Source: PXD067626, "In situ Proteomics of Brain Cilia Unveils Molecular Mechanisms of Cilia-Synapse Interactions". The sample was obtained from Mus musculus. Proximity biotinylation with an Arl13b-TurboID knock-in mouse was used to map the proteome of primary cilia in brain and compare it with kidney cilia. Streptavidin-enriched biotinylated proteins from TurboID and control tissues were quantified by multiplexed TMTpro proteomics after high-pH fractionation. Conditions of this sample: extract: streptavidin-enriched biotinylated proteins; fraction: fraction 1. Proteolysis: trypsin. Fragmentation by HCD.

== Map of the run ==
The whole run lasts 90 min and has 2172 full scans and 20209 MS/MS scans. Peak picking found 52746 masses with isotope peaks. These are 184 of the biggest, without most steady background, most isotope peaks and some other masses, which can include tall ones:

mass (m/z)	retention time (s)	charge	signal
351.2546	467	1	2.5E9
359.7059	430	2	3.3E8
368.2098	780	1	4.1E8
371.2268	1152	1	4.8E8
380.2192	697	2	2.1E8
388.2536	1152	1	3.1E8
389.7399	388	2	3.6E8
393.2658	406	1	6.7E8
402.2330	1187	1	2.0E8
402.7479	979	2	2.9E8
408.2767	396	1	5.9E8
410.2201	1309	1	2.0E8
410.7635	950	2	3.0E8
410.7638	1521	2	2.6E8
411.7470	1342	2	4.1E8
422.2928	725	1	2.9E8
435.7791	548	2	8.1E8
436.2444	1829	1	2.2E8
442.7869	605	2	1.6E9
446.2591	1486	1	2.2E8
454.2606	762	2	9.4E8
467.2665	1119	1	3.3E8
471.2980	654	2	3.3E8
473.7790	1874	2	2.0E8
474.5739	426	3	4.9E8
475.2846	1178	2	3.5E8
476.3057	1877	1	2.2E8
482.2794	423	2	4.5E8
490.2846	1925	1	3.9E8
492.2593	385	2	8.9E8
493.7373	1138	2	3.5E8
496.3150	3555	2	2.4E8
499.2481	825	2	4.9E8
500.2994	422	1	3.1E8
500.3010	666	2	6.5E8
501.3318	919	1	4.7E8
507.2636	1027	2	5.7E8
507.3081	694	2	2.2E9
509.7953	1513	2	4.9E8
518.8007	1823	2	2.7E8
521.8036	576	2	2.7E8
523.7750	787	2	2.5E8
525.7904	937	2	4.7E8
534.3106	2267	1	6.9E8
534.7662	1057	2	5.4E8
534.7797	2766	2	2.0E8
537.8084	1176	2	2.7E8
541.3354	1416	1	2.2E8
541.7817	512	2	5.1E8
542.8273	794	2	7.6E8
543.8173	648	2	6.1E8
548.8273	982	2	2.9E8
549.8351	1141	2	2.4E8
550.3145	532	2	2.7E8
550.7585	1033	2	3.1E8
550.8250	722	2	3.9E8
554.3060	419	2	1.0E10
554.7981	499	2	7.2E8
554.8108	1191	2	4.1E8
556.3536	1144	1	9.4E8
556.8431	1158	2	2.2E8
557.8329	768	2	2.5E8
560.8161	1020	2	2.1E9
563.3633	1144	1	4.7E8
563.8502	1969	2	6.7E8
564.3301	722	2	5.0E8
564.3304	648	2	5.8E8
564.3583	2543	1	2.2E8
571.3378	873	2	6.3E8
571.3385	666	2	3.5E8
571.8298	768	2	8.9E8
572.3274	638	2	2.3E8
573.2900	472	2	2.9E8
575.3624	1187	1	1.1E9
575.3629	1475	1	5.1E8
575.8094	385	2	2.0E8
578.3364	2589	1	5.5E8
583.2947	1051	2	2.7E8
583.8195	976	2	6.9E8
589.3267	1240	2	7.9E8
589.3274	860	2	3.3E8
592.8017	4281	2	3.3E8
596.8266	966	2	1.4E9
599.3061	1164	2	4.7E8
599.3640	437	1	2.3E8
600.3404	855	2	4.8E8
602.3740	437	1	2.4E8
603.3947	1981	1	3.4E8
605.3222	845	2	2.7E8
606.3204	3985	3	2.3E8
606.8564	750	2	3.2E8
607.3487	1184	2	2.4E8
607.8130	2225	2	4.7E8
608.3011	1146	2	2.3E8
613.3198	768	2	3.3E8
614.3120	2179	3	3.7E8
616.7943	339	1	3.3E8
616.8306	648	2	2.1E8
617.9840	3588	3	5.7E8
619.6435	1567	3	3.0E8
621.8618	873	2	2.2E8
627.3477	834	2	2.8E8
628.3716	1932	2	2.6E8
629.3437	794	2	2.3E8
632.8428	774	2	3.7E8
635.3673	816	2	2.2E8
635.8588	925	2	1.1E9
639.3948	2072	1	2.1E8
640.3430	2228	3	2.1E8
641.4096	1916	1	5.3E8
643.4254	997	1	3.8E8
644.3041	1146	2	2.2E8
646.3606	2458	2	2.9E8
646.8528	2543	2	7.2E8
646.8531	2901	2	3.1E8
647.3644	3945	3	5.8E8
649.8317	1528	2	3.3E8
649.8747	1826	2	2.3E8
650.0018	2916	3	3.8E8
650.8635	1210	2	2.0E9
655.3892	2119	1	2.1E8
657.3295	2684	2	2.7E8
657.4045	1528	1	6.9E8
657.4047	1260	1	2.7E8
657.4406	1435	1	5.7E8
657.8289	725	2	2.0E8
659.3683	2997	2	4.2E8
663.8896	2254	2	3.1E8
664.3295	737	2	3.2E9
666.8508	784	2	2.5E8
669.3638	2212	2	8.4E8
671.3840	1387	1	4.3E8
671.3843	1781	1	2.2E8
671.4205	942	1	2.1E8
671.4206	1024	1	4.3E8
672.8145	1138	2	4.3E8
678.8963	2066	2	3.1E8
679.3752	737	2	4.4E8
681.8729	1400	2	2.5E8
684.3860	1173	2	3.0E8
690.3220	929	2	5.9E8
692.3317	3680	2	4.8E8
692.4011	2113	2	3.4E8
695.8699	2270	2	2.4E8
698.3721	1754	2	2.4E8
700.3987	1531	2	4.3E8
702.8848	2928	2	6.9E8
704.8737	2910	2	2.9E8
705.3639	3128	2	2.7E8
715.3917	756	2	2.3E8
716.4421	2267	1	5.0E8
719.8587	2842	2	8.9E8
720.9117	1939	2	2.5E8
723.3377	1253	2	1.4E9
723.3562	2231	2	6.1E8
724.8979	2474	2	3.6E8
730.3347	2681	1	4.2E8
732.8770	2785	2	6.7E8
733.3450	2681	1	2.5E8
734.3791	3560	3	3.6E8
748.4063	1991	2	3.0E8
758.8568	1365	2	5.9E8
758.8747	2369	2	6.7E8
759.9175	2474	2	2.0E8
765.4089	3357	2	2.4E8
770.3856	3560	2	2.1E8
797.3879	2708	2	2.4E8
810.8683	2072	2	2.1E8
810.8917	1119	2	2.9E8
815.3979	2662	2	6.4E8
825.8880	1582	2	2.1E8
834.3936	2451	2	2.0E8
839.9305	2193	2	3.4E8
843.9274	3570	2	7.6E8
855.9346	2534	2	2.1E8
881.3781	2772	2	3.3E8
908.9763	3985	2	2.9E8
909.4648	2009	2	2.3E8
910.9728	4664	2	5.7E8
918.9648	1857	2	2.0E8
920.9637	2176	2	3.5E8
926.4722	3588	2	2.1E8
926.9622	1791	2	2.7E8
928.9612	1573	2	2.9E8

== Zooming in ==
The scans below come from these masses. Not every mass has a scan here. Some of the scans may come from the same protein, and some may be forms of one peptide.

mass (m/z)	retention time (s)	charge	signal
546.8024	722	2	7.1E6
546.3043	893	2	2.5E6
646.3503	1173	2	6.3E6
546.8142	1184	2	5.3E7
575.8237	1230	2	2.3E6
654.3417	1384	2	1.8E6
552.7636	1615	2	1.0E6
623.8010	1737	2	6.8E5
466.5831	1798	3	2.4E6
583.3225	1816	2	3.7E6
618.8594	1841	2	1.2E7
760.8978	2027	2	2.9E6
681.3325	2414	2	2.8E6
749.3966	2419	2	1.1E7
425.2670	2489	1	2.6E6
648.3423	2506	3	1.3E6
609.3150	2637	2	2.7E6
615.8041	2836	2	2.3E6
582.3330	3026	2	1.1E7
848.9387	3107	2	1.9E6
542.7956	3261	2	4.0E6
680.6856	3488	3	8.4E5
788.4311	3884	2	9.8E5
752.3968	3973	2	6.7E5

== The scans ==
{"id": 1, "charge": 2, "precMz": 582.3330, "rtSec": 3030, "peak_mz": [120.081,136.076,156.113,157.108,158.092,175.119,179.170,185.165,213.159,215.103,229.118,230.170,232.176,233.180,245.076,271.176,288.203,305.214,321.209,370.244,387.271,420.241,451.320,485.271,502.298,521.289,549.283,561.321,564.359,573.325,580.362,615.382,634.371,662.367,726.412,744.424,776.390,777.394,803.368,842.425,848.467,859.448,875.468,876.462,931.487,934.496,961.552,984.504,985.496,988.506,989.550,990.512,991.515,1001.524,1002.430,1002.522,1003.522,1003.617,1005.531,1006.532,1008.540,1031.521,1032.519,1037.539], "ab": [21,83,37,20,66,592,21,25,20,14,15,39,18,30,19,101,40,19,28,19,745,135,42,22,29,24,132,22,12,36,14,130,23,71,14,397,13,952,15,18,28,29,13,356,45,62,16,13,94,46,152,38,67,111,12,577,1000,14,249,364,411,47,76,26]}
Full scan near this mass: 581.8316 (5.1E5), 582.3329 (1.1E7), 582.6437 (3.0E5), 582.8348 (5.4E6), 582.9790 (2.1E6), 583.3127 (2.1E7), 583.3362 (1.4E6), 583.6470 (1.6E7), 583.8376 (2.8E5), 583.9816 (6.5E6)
Hits:
1) (tmtpro)-DEIDVLR [confident, 99%]
Peak identities:
175.119: y1
288.203: y2
387.271: y3
502.298: y4
615.382: y5
744.424: y6
420.241: b1
549.283: b2
662.367: b3
777.394: b4
876.462: b5
989.550: b6
157.108: y1-H2O
158.092: y1-NH3
271.176: y2-NH3
370.244: y3-NH3
485.271: y4-NH3
726.412: y6-H2O
521.289: a2
634.371: a3
848.467: a5
961.552: a6
573.325: p-H2O(2+)
185.165: int(VL-CO)
213.159: int(VL)
215.103: int(DV)
229.118: int(ID)
305.214: cleaved tag

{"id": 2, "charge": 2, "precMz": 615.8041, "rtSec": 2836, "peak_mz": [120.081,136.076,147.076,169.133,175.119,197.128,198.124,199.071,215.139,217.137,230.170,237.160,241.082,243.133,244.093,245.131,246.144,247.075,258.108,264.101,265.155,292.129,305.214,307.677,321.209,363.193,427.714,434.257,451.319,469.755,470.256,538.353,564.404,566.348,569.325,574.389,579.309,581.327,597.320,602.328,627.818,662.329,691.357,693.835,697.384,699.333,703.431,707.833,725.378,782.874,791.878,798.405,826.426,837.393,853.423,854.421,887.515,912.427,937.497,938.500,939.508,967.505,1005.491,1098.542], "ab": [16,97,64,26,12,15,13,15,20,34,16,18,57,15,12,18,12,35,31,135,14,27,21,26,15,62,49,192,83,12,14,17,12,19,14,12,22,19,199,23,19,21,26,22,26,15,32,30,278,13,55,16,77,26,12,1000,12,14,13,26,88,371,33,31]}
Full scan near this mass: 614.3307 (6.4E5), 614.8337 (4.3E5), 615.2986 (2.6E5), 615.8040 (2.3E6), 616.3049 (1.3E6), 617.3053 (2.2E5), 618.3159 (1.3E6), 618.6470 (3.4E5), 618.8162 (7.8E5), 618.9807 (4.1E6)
Hits:
1) (tmtpro)-EYQELMN [confident, 99%]
Peak identities:
264.101: y2
434.257: b1
597.320: b2
725.378: b3
854.421: b4
967.505: b5
1098.542: b6
247.075: y2-NH3
579.309: b2-H2O
837.393: b4-NH3
569.325: a2
697.384: a3
826.426: a4
939.508: a5
215.139: int(EL-CO)
217.137: int(LM-CO)
243.133: int(EL)
245.131: int(LM)
258.108: int(QE)
292.129: int(YQ)
136.076: immonium Y
305.214: cleaved tag

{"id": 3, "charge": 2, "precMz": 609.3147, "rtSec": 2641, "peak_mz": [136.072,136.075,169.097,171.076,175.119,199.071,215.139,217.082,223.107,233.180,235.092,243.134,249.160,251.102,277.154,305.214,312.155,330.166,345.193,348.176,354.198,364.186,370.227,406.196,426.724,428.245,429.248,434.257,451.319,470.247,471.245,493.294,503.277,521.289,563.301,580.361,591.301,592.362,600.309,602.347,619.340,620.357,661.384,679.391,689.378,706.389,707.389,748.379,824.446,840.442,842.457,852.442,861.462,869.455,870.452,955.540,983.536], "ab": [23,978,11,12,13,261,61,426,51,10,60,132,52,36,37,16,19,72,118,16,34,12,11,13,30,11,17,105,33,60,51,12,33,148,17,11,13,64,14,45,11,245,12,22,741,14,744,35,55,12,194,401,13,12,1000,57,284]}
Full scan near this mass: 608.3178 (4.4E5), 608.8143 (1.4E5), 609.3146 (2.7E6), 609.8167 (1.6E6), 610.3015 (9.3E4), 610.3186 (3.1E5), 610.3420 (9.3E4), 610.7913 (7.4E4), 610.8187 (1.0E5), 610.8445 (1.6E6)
Hits:
1) (tmtpro)-ESVSYLES [confident, 99%]
Peak identities:
235.092: y2
348.176: y3
434.257: b1
521.289: b2
620.357: b3
707.389: b4
870.452: b5
983.536: b6
217.082: y2-H2O
330.166: y3-H2O
503.277: b2-H2O
602.347: b3-H2O
689.378: b4-H2O
852.442: b5-H2O
493.294: a2
592.362: a3
679.391: a4
842.457: a5
955.540: a6
600.309: p-H2O(2+)
215.139: int(LE-CO)
223.107: int(SY-CO)
243.134: int(LE)
249.160: int(YL-CO)
251.102: int(SY)
277.154: int(YL)
364.186: int(SYL)
406.196: int(YLE)
136.075: immonium Y
305.214: cleaved tag

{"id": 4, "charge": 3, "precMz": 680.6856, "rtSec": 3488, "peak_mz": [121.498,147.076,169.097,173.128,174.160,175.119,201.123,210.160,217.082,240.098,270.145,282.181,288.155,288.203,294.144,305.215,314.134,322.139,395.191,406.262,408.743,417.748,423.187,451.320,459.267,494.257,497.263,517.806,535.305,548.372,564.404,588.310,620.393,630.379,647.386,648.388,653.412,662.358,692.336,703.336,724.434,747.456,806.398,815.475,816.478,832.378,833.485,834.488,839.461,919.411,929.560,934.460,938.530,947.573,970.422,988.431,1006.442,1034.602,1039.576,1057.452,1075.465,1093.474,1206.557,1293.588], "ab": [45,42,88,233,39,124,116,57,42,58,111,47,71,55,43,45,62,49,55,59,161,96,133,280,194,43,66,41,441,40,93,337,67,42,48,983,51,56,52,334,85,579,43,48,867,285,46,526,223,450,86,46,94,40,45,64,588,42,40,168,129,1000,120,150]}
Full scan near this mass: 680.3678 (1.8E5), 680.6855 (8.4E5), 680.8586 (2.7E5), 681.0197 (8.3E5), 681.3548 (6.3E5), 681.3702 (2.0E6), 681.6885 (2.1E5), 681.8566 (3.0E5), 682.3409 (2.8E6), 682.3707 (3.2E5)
Hits:
1) (tmtpro)-TELVSISSSEDEGNLR [confident, 99%]
Peak identities:
175.119: y1
288.203: y2
459.267: y4
588.310: y5
703.336: y6
832.378: y7
919.411: y8
1006.442: y9
1093.474: y10
1206.557: y11
1293.588: y12
406.262: b1
535.305: b2
648.388: b3
747.456: b4
834.488: b5
947.573: b6
1034.602: b7
988.431: y9-H2O
1075.465: y10-H2O
630.379: b3-H2O
816.478: b5-H2O
929.560: b6-H2O
620.393: a3
173.128: int(SI-CO)
201.123: int(SI)
217.082: int(SE)
270.145: int(SIS-H2O)
288.155: int(SIS)
305.215: cleaved tag

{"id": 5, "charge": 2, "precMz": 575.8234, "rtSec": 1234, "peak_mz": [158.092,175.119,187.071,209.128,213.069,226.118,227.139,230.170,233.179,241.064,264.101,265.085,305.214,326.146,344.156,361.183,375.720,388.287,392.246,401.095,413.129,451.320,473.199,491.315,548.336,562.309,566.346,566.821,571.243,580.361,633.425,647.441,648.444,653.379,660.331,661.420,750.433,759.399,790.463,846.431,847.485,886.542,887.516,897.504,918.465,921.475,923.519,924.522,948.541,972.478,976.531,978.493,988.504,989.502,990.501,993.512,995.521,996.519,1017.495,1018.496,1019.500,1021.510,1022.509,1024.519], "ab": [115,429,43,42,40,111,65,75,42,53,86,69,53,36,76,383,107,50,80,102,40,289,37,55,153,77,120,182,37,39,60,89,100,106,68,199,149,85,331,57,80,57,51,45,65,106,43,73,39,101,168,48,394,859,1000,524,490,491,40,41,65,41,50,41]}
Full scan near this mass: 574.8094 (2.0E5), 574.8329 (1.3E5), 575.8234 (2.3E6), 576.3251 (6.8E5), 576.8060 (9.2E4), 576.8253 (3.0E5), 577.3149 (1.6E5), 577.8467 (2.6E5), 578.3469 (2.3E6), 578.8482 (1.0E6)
Hits:
1) (tmtpro)-SVGIEGER [confident, 99%]
Peak identities:
175.119: y1
361.183: y3
660.331: y6
759.399: y7
392.246: b1
491.315: b2
548.336: b3
661.420: b4
790.463: b5
847.485: b6
976.531: b7
158.092: y1-NH3
344.156: y3-NH3
473.199: y4-NH3
633.425: a4
566.821: p-H2O(2+)
305.214: cleaved tag

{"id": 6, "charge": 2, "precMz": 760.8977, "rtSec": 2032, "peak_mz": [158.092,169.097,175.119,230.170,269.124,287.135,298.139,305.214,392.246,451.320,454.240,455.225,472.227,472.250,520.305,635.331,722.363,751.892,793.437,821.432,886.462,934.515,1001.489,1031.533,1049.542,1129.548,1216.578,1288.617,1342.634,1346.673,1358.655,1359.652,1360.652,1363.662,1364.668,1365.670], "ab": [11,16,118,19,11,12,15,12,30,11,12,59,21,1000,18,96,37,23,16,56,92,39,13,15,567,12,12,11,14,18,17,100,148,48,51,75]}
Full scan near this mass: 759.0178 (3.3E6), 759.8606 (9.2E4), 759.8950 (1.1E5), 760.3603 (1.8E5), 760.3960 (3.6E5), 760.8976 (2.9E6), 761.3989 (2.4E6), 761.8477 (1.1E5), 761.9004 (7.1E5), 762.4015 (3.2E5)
Hits:
1) (tmtpro)-SQDSVLDPAER [confident, 99%]
Peak identities:
175.119: y1
472.250: y4
886.462: y8
1001.489: y9
1129.548: y10
392.246: b1
520.305: b2
635.331: b3
722.363: b4
821.432: b5
934.515: b6
1049.542: b7
1346.673: b10
158.092: y1-NH3
287.135: y2-NH3
454.240: y4-H2O
455.225: y4-NH3
1031.533: b7-H2O
793.437: a5
751.892: p-H2O(2+)
169.097: int(PA)
298.139: int(PAE)
305.214: cleaved tag

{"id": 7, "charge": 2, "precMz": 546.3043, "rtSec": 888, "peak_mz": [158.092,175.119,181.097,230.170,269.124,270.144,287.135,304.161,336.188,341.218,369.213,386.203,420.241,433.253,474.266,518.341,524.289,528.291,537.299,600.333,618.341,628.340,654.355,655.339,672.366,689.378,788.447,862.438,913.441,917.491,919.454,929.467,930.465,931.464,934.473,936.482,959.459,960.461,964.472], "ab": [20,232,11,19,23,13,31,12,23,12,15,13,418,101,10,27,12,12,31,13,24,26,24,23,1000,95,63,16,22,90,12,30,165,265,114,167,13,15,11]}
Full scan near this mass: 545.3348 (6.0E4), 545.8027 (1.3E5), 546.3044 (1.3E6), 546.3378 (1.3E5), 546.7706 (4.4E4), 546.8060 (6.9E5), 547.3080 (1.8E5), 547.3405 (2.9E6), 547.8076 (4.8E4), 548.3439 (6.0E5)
Hits:
1) (tmtpro)-DPTAVER [probable, 95%]
Peak identities:
175.119: y1
304.161: y2
474.266: y4
672.366: y6
420.241: b1
618.341: b3
689.378: b4
788.447: b5
917.491: b6
158.092: y1-NH3
287.135: y2-NH3
386.203: y3-NH3
654.355: y6-H2O
655.339: y6-NH3
600.333: b3-H2O
537.299: p-H2O(2+)
270.144: int(PTA)
369.213: int(PTAV)

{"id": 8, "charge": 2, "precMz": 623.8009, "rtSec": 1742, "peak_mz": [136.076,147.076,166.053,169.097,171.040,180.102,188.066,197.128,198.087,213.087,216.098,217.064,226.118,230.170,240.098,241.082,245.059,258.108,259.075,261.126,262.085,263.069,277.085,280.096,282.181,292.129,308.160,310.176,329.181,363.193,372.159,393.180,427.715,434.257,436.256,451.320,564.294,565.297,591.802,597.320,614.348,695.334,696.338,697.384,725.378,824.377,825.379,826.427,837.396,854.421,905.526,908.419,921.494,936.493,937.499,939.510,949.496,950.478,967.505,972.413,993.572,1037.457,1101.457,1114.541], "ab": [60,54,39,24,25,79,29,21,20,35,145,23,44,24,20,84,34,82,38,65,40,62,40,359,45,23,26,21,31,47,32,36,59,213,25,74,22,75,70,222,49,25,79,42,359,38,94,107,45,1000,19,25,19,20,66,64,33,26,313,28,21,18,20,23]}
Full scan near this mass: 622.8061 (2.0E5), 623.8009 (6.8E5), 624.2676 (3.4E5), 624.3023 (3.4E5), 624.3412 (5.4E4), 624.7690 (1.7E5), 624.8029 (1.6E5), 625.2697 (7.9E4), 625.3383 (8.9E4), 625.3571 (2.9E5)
Relative to scan 2, the neutral mass is about 15.99 Da heavier. Recurring here: that scan's b1, b2, b3, b4 and b5. Moved by the same mass: scan 2's b6 to 1114.541, y2 to 280.096.
Hits:
1) (tmtpro)-EYQELM(ox)N [confident, 99%]
Peak identities:
280.096: y2
393.180: y3
434.257: b1
597.320: b2
725.378: b3
854.421: b4
967.505: b5
1114.541: b6
216.098: y2-CH4SO
262.085: y2-H2O
263.069: y2-NH3
329.181: y3-CH4SO
837.396: b4-NH3
949.496: b5-H2O
950.478: b5-NH3
697.384: a3
826.427: a4
939.510: a5
591.802: p-CH4SO(2+)
240.098: int(QE-H2O)
258.108: int(QE)
261.126: int(LM(ox))
292.129: int(YQ)
136.076: immonium Y

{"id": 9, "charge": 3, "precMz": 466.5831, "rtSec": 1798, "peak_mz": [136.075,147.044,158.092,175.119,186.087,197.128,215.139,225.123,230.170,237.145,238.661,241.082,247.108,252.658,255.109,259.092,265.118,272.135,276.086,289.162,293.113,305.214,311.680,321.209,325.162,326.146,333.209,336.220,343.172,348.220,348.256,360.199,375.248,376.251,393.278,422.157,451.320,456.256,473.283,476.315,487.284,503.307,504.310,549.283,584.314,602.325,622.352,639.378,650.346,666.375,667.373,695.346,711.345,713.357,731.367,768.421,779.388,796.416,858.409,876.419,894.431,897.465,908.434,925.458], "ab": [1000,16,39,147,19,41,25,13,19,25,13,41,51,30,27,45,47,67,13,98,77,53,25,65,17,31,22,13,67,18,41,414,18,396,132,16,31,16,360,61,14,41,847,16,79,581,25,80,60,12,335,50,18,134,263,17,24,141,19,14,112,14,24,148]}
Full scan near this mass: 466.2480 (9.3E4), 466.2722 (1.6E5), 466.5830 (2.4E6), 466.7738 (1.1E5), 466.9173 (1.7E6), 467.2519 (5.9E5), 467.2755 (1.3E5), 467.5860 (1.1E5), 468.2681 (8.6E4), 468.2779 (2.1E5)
Hits:
1) (tmtpro)-AQYEEIANR [confident, 99%]
Peak identities:
175.119: y1
289.162: y2
360.199: y3
473.283: y4
237.145: y4(2+)
602.325: y5
731.367: y6
894.431: y7
376.251: b1
504.310: b2
667.373: b3
796.416: b4
925.458: b5
158.092: y1-NH3
272.135: y2-NH3
343.172: y3-NH3
456.256: y4-NH3
584.314: y5-H2O
713.357: y6-H2O
876.419: y7-H2O
487.284: b2-NH3
650.346: b3-NH3
779.388: b4-NH3
908.434: b5-NH3
348.256: a1
476.315: a2
639.378: a3
768.421: a4
897.465: a5
186.087: int(AN)
241.082: int(EE-H2O)
259.092: int(EE)
265.118: int(YE-CO)
293.113: int(YE)
422.157: int(YEE)
136.075: immonium Y
305.214: cleaved tag

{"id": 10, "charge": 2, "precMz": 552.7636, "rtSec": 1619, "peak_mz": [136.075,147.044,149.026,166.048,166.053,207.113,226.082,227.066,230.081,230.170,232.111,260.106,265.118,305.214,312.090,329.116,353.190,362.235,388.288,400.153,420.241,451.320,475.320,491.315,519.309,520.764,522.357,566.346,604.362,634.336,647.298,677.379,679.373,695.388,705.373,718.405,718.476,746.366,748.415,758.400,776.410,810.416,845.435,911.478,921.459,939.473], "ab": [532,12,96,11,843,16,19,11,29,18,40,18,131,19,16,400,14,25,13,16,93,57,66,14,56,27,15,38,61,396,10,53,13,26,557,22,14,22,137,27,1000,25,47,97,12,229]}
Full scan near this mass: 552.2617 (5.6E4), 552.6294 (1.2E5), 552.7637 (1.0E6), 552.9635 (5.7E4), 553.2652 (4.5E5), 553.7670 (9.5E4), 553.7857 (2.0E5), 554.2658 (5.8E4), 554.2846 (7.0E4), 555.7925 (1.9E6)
Hits:
1) (tmtpro)-DVDAAYM(ox) [confident, 99%]
Peak identities:
166.053: y1
329.116: y2
400.153: y3
420.241: b1
519.309: b2
634.336: b3
705.373: b4
776.410: b5
939.473: b6
265.118: y2-CH4SO
758.400: b5-H2O
921.459: b6-H2O
491.315: a2
677.379: a4
748.415: a5
911.478: a6
520.764: p-CH4SO(2+)
136.075: immonium Y
305.214: cleaved tag

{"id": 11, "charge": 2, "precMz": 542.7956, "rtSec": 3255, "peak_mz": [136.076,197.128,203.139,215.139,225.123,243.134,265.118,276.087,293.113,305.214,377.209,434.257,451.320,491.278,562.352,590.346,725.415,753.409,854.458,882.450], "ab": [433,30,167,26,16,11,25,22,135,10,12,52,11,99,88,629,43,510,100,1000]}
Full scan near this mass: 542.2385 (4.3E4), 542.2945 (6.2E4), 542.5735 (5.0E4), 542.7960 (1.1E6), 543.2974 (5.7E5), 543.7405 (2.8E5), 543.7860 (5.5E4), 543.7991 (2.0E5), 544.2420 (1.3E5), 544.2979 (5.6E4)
Hits:
1) (tmtpro)-EGVYELA [confident, 98%]
Peak identities:
203.139: y2
434.257: b1
491.278: b2
590.346: b3
753.409: b4
882.450: b5
562.352: a3
725.415: a4
854.458: a5
215.139: int(EL-CO)
225.123: int(EL-H2O)
243.134: int(EL)
265.118: int(YE-CO)
293.113: int(YE)
136.076: immonium Y
305.214: cleaved tag

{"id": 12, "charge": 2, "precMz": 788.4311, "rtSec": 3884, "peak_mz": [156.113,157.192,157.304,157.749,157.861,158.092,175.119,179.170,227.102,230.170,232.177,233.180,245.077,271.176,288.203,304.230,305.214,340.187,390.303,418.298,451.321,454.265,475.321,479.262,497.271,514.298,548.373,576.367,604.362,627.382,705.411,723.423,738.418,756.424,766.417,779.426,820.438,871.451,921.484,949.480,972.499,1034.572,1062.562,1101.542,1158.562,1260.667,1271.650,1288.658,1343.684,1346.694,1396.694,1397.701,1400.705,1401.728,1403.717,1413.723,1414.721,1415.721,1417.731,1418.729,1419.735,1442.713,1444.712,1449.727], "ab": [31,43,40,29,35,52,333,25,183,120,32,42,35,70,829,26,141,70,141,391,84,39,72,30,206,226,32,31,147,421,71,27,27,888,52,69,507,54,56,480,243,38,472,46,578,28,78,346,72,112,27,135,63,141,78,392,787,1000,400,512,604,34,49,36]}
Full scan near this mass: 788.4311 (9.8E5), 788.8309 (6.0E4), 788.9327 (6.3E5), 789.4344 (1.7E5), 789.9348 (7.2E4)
Hits:
1) (tmtpro)-IGETDELPEIR [confident, 99%]
Peak identities:
175.119: y1
288.203: y2
514.298: y4
627.382: y5
756.424: y6
871.451: y7
972.499: y8
1101.542: y9
1158.562: y10
418.298: b1
475.321: b2
604.362: b3
705.411: b4
820.438: b5
949.480: b6
1062.562: b7
1288.658: b9
158.092: y1-NH3
271.176: y2-NH3
497.271: y4-NH3
738.418: y6-H2O
390.303: a1
576.367: a3
921.484: a6
1034.572: a7
1260.667: a9
779.426: p-H2O(2+)
227.102: int(PE)
245.077: int(DE)
340.187: int(ELP)
305.214: cleaved tag

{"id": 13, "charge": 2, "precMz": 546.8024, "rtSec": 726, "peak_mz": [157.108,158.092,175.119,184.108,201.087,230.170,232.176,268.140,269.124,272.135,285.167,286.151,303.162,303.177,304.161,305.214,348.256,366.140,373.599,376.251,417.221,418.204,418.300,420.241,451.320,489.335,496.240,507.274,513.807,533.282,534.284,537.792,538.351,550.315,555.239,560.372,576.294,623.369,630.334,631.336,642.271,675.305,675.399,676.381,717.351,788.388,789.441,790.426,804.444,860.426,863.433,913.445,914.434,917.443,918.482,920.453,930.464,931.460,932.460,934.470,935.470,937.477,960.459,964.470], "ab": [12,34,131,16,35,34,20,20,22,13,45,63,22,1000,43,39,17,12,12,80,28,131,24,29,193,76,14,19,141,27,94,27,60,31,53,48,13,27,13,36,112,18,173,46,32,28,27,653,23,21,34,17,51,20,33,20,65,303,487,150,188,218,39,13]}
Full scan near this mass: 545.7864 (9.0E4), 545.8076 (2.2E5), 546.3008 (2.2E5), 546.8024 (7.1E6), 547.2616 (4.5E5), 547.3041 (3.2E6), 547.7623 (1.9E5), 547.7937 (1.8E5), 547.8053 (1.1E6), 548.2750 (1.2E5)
Hits:
1) (tmtpro)-AIADDQR [confident, 99%]
Peak identities:
175.119: y1
303.177: y2
418.204: y3
717.351: y6
376.251: b1
489.335: b2
560.372: b3
675.399: b4
790.426: b5
918.482: b6
157.108: y1-H2O
158.092: y1-NH3
285.167: y2-H2O
286.151: y2-NH3
348.256: a1
537.792: p-H2O(2+)
305.214: cleaved tag

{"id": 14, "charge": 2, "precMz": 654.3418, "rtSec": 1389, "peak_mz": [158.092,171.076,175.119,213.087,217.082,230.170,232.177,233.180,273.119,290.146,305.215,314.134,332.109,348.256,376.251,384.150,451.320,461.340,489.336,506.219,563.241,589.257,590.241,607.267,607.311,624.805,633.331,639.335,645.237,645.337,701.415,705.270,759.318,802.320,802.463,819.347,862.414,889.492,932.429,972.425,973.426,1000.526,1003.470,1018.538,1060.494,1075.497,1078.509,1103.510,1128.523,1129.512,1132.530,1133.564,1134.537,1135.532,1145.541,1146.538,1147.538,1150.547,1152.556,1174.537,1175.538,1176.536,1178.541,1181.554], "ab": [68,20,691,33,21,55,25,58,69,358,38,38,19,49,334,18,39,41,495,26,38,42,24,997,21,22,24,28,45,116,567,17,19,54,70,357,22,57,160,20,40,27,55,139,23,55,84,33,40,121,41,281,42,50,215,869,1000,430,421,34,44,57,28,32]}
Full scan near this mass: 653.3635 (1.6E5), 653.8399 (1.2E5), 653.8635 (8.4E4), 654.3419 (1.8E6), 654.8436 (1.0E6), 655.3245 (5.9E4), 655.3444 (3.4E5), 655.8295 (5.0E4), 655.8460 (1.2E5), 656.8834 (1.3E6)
Hits:
1) (tmtpro)-ALPDTSEDR [confident, 99%]
Peak identities:
175.119: y1
290.146: y2
506.219: y4
607.267: y5
819.347: y7
932.429: y8
376.251: b1
489.336: b2
701.415: b4
802.463: b5
889.492: b6
1018.538: b7
1133.564: b8
158.092: y1-NH3
273.119: y2-NH3
589.257: y5-H2O
590.241: y5-NH3
705.270: y6-NH3
802.320: y7-NH3
1000.526: b7-H2O
348.256: a1
461.340: a2
645.337: p-H2O(2+)
213.087: int(PD)
217.082: int(DT)
314.134: int(PDT)
332.109: int(SED)
645.237: int(PDTSED)
305.215: cleaved tag

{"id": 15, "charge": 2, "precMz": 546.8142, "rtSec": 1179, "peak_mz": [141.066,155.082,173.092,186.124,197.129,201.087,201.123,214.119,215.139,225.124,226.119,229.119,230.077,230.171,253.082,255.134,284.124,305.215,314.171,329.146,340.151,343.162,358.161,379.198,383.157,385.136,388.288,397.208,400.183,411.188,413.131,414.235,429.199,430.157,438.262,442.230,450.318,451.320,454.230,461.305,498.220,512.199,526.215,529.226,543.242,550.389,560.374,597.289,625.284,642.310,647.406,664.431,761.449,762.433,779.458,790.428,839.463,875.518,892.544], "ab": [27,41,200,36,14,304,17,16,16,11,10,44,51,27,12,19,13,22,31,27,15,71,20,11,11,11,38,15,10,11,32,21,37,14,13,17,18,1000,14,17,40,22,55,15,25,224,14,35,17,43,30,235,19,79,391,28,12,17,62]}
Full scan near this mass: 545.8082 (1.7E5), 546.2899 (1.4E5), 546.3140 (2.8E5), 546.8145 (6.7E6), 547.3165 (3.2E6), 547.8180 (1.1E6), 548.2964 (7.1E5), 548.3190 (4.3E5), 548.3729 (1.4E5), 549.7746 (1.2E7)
Hits:
1) AEIDNVK(tmtpro) [confident, 98%]
Peak identities:
451.320: y1
550.389: y2
664.431: y3
779.458: y4
892.544: y5
201.087: b2
314.171: b3
429.199: b4
543.242: b5
642.310: b6
647.406: y3-NH3
761.449: y4-H2O
762.433: y4-NH3
875.518: y5-NH3
438.262: y5-NH3(2+)
411.188: b4-H2O
526.215: b5-NH3
625.284: b6-NH3
173.092: a2
186.124: int(NV-CO)
201.123: int(ID-CO)
214.119: int(NV)
229.119: int(ID)
230.077: int(DN)
329.146: int(DNV)
340.151: int(EID-H2O)
343.162: int(IDN)
358.161: int(EID)
442.230: int(IDNV)
305.215: cleaved tag

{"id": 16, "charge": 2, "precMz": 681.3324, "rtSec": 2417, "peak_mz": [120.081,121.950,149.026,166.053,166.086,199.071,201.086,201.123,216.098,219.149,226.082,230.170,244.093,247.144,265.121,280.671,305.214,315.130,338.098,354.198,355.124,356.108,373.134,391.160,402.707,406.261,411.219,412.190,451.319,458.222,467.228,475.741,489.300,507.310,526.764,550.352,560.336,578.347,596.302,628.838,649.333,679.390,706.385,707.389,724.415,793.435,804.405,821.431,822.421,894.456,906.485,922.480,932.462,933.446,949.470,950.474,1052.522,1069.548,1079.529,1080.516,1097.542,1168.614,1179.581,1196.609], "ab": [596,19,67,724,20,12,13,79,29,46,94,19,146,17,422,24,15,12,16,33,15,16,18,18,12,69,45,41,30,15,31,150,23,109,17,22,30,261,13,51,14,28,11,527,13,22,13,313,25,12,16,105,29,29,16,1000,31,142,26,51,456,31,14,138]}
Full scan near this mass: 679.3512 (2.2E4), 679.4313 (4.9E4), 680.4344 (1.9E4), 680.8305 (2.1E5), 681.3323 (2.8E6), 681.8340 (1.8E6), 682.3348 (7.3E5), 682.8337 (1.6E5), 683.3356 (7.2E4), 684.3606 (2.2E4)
Hits:
1) (tmtpro)-TTAENEFVM(ox) [confident, 99%]
Peak identities:
166.053: y1
265.121: y2
412.190: y3
406.261: b1
507.310: b2
578.347: b3
707.389: b4
821.431: b5
950.474: b6
1097.542: b7
1196.609: b8
201.123: y2-CH4SO
489.300: b2-H2O
560.336: b3-H2O
804.405: b5-NH3
932.462: b6-H2O
933.446: b6-NH3
1079.529: b7-H2O
1080.516: b7-NH3
1179.581: b8-NH3
550.352: a3
679.390: a4
793.435: a5
922.480: a6
1069.548: a7
1168.614: a8
649.333: p-CH4SO(2+)
201.086: int(AE)
216.098: int(EN-CO)
219.149: int(FV-CO)
226.082: int(EN-H2O)
244.093: int(EN)
247.144: int(FV)
315.130: int(AEN)
355.124: int(ENE-H2O)
373.134: int(ENE)
391.160: int(NEF)
120.081: immonium F
305.214: cleaved tag

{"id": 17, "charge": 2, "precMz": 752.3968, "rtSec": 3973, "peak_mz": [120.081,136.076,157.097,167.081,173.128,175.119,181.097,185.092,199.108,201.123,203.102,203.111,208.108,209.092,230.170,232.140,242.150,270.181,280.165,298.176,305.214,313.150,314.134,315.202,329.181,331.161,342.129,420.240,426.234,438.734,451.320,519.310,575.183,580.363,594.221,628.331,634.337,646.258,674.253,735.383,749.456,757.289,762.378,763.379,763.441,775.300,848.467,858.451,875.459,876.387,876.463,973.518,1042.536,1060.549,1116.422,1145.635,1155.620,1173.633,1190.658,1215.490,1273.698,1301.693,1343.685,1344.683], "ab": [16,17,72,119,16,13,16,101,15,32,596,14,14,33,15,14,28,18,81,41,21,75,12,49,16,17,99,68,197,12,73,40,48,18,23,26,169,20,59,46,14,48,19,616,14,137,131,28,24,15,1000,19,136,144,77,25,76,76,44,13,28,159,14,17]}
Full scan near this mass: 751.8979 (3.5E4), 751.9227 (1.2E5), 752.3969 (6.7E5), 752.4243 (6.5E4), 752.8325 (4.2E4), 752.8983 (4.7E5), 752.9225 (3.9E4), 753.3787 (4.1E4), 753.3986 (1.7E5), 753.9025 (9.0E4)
Hits:
1) (tmtpro)-DVDELPSLQPS [confident, 99%]
Peak identities:
203.102: y2
331.161: y3
628.331: y6
420.240: b1
519.310: b2
634.337: b3
763.379: b4
876.463: b5
973.518: b6
1060.549: b7
1173.633: b8
1301.693: b9
185.092: y2-H2O
313.150: y3-H2O
314.134: y3-NH3
426.234: y4-H2O
858.451: b5-H2O
1042.536: b7-H2O
1155.620: b8-H2O
735.383: a4
848.467: a5
1145.635: a8
1273.698: a9
173.128: int(SL-CO)
201.123: int(SL)
242.150: int(LQ)
280.165: int(LPS-H2O)
298.176: int(LPS)
329.181: int(SLQ)
305.214: cleaved tag

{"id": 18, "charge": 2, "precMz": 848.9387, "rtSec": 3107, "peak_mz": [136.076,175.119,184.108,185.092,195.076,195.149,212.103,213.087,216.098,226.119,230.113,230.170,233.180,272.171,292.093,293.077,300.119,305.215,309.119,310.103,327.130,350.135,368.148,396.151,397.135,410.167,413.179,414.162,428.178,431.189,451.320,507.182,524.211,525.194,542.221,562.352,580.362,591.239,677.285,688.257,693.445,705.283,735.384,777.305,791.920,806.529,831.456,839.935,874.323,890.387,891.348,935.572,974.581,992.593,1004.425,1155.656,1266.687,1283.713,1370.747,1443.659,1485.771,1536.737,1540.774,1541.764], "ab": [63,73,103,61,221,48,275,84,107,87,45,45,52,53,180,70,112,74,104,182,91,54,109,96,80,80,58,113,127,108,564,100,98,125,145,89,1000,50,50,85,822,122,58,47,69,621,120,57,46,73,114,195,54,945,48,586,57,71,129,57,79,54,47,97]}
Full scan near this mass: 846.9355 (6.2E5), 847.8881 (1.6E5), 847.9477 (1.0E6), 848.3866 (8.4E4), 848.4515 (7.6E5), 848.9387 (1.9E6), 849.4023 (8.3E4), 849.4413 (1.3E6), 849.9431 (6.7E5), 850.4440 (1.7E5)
Hits:
1) NPDSQYGELIEK(tmtpro) [confident, 99%]
Peak identities:
451.320: y1
580.362: y2
693.445: y3
806.529: y4
935.572: y5
992.593: y6
1155.656: y7
1283.713: y8
1370.747: y9
1485.771: y10
791.920: y11(2+)
212.103: b2
327.130: b3
414.162: b4
542.221: b5
705.283: b6
891.348: b8
1004.425: b9
562.352: y2-H2O
974.581: y6-H2O
1266.687: y8-NH3
195.076: b2-NH3
309.119: b3-H2O
310.103: b3-NH3
396.151: b4-H2O
397.135: b4-NH3
524.211: b5-H2O
525.194: b5-NH3
688.257: b6-NH3
874.323: b8-NH3
184.108: a2
677.285: a6
839.935: p-H2O(2+)
185.092: int(PD-CO)
213.087: int(PD)
216.098: int(SQ)
300.119: int(PDS)
350.135: int(YGE)
428.178: int(PDSQ)
591.239: int(PDSQY)
136.076: immonium Y
305.215: cleaved tag

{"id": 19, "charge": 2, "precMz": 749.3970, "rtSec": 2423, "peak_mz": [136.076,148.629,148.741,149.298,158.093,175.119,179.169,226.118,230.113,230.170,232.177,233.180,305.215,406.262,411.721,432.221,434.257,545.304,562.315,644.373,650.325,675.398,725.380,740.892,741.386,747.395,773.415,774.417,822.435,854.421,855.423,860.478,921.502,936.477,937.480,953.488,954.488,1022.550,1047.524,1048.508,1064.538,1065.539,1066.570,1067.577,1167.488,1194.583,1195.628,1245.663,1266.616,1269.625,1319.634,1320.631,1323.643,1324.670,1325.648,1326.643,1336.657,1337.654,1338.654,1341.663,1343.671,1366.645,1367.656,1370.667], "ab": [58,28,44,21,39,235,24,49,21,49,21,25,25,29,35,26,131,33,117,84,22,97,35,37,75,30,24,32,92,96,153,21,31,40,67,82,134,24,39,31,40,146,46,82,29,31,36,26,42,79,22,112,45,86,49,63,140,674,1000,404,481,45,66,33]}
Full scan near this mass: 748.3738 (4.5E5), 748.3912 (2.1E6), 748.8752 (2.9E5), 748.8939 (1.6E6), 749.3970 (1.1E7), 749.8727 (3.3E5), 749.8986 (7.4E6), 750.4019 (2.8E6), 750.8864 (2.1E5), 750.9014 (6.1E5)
Hits:
1) (tmtpro)-EQYEVLQER [confident, 99%]
Peak identities:
175.119: y1
432.221: y3
545.304: y4
644.373: y5
773.415: y6
936.477: y7
1064.538: y8
434.257: b1
562.315: b2
725.380: b3
854.421: b4
953.488: b5
1066.570: b6
158.093: y1-NH3
406.262: a1
136.076: immonium Y
305.215: cleaved tag

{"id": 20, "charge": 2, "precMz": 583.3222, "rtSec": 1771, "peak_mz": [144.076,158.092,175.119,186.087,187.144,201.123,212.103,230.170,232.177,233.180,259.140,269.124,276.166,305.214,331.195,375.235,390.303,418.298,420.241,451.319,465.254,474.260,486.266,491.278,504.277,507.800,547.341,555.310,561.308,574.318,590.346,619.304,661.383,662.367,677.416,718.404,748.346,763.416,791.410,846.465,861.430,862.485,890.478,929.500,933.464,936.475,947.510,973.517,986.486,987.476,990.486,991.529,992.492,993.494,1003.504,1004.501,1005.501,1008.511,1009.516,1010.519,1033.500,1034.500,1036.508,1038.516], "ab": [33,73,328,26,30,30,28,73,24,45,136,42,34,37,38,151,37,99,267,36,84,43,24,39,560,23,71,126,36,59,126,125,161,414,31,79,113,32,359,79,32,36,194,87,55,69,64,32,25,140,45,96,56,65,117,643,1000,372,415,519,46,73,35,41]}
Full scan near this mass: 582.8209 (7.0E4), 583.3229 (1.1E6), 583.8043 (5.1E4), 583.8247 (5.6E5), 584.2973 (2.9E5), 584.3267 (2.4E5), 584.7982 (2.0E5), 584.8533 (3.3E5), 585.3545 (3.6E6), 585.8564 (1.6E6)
Hits:
1) (tmtpro)-IEDEVTR [probable, 95%]
Peak identities:
175.119: y1
276.166: y2
375.235: y3
504.277: y4
619.304: y5
748.346: y6
418.298: b1
547.341: b2
662.367: b3
791.410: b4
890.478: b5
991.529: b6
158.092: y1-NH3
259.140: y2-NH3
486.266: y4-H2O
973.517: b6-H2O
390.303: a1
763.416: a4
862.485: a5
574.318: p-H2O(2+)
305.214: cleaved tag

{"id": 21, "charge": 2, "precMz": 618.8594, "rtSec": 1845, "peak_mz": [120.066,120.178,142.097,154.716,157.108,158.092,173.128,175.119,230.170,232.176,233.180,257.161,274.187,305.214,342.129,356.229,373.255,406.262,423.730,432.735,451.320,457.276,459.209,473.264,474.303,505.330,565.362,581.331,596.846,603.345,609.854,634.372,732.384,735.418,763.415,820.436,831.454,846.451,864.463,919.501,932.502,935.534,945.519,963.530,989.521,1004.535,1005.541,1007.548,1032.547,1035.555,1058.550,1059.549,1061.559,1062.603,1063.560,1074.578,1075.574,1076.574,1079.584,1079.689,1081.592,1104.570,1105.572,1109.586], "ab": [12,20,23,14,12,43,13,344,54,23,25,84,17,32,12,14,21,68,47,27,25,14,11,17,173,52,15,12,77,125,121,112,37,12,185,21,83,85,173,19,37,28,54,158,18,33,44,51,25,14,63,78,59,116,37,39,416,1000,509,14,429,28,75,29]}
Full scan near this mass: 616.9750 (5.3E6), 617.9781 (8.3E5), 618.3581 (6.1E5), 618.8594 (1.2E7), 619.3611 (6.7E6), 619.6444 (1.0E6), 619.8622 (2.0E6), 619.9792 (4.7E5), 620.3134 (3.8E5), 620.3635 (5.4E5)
Hits:
1) (tmtpro)-TEVELSVR [likely, 80%]
2) (tmtpro)-TVEELSVR [unlikely, 10%]
Two adjacent residues could be the other way round.
Peak identities under the best match:
175.119: y1
274.187: y2
474.303: y4
603.345: y5
831.454: y7
406.262: b1
634.372: b3
763.415: b4
963.530: b6
1062.603: b7
157.108: y1-H2O
158.092: y1-NH3
257.161: y2-NH3
457.276: y4-NH3
945.519: b6-H2O
735.418: a4
935.534: a6
609.854: p-H2O(2+)
305.214: cleaved tag

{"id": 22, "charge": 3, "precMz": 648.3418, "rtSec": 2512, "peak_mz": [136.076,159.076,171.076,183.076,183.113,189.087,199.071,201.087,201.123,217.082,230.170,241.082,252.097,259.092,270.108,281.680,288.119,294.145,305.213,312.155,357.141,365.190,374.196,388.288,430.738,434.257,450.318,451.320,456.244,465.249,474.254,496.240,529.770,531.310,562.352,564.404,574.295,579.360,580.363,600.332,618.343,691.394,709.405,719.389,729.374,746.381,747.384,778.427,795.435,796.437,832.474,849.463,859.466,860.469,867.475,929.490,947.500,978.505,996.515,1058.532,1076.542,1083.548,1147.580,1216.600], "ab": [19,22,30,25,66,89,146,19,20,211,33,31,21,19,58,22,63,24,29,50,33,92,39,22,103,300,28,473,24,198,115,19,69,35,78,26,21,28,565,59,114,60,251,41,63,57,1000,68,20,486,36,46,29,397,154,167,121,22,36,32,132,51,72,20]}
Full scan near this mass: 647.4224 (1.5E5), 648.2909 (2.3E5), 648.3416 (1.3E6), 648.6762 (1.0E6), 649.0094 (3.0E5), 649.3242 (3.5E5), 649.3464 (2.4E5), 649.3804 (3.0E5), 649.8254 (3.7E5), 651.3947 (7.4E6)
Hits:
1) (tmtpro)-EPSEISEASEEK(tmtpro) [confident, 99%]
Peak identities:
451.320: y1
580.363: y2
709.405: y3
796.437: y4
867.475: y5
996.515: y6
1083.548: y7
434.257: b1
531.310: b2
618.343: b3
747.384: b4
860.469: b5
947.500: b6
1076.542: b7
1147.580: b8
562.352: y2-H2O
281.680: y2-H2O(2+)
691.394: y3-H2O
778.427: y4-H2O
849.463: y5-H2O
978.505: y6-H2O
746.381: y11-H2O(2+)
600.332: b3-H2O
729.374: b4-H2O
929.490: b6-H2O
1058.532: b7-H2O
1216.600: b9-H2O
719.389: a4
832.474: a5
159.076: int(AS)
183.076: int(EA-H2O)
183.113: int(IS-H2O)
189.087: int(SE-CO)
199.071: int(SE-H2O)
201.087: int(EA)
201.123: int(IS)
217.082: int(SE)
241.082: int(EE-H2O)
259.092: int(EE)
270.108: int(SEA-H2O)
288.119: int(SEA)
305.213: cleaved tag

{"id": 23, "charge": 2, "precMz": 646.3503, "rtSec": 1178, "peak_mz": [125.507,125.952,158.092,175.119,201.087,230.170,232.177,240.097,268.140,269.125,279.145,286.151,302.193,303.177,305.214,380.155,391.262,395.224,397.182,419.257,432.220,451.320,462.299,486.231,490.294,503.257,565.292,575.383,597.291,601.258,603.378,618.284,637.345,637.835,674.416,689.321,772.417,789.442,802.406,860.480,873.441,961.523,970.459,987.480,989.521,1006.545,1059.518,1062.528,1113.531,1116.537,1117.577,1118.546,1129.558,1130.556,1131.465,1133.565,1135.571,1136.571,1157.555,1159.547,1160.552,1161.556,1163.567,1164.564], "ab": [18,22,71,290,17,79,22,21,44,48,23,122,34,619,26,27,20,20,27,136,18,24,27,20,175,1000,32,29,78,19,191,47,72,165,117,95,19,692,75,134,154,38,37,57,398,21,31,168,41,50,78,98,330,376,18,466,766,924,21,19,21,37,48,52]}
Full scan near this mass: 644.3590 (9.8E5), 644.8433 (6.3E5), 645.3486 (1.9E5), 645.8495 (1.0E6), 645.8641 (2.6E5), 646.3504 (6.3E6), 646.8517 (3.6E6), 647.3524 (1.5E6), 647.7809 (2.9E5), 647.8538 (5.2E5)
Hits:
1) (tmtpro)-NAIADAEQR [confident, 99%]
Peak identities:
175.119: y1
303.177: y2
432.220: y3
503.257: y4
618.284: y5
689.321: y6
802.406: y7
873.441: y8
419.257: b1
490.294: b2
603.378: b3
674.416: b4
789.442: b5
860.480: b6
989.521: b7
1117.577: b8
158.092: y1-NH3
286.151: y2-NH3
486.231: y4-NH3
601.258: y5-NH3
772.417: b5-NH3
391.262: a1
462.299: a2
575.383: a3
961.523: a7
637.345: p-H2O(2+)
637.835: p-NH3(2+)
201.087: int(AE)
305.214: cleaved tag

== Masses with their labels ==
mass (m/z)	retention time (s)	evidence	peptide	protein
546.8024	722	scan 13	(tmtpro)-AIADDQR	Ube4b
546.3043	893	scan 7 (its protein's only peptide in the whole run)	(tmtpro)-DPTAVER	Rufy2 (rests on one peptide)
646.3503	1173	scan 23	(tmtpro)-NAIADAEQR	KRT5 of Homo sapiens (or a close relative), a contaminant
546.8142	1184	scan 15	AEIDNVK(tmtpro)	KRT5 of Homo sapiens (or a close relative), a contaminant
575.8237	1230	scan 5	(tmtpro)-SVGIEGER	Bltp1
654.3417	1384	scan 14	(tmtpro)-ALPDTSEDR	Strn
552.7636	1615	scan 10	(tmtpro)-DVDAAYM(ox)	KRT5 of Homo sapiens (or a close relative), a contaminant
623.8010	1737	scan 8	(tmtpro)-EYQELM(ox)N	KRT5 of Homo sapiens (or a close relative), a contaminant
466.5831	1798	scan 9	(tmtpro)-AQYEEIANR	KRT5 of Homo sapiens (or a close relative), a contaminant
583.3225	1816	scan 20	(tmtpro)-IEDEVTR	Macf1 (or a close relative)
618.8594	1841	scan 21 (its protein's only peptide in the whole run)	(tmtpro)-TEVELSVR (uncertain)	Aldh16a1, if the peptide is right (rests on one peptide)
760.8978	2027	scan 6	(tmtpro)-SQDSVLDPAER	Macf1
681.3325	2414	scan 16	(tmtpro)-TTAENEFVM(ox)	KRT5 of Homo sapiens (or a close relative), a contaminant
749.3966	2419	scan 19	(tmtpro)-EQYEVLQER	Macf1
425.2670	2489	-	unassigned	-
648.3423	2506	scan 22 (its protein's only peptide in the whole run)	(tmtpro)-EPSEISEASEEK(tmtpro)	Setd1a (rests on one peptide)
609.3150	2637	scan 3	(tmtpro)-ESVSYLES	Nipsnap3b
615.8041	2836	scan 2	(tmtpro)-EYQELMN	KRT5 of Homo sapiens (or a close relative), a contaminant
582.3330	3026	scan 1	(tmtpro)-DEIDVLR	Hook3 (or a close relative)
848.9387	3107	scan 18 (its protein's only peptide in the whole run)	NPDSQYGELIEK(tmtpro)	Cmpk1 (rests on one peptide)
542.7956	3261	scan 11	(tmtpro)-EGVYELA	Nipsnap3b
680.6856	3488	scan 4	(tmtpro)-TELVSISSSEDEGNLR	Macf1
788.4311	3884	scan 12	(tmtpro)-IGETDELPEIR	Bltp1
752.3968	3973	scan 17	(tmtpro)-DVDELPSLQPS	Strn

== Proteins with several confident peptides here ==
- Scans 2, 8, 9, 10, 15, 16 and 23: 6 peptides of Keratin, type II cytoskeletal 5 (KRT5, P13647, Homo sapiens), a common contaminant. These scans cover residues 266-274, 278-284, 344-352, 398-404, 412-420 and 452-458 of its 590 residues. 2 of the peptides could also come from a close relative.
- Scans 3 and 11: 2 peptides of Protein NipSnap homolog 3B (Nipsnap3b, Q9CQE1). These scans cover residues 143-149 and 225-232 of its 247 residues.
- Scans 4, 6, 19 and 20: 4 peptides of Microtubule-actin cross-linking factor 1, isoforms 1/2/3/4 (Macf1, Q9QXZ0). These scans cover residues 57-67, 572-587, 3669-3677 and 7082-7088 of its 7354 residues. 1 of the peptides could also come from a close relative.
- Scans 5 and 12: 2 peptides of Bridge-like lipid transfer protein family member 1 (Bltp1, A2AAE1). These scans cover residues 1206-1213 and 3638-3648 of its 5005 residues.
- Scans 14 and 17: 2 peptides of Striatin (Strn, O55106). These scans cover residues 271-279 and 363-373 of its 780 residues.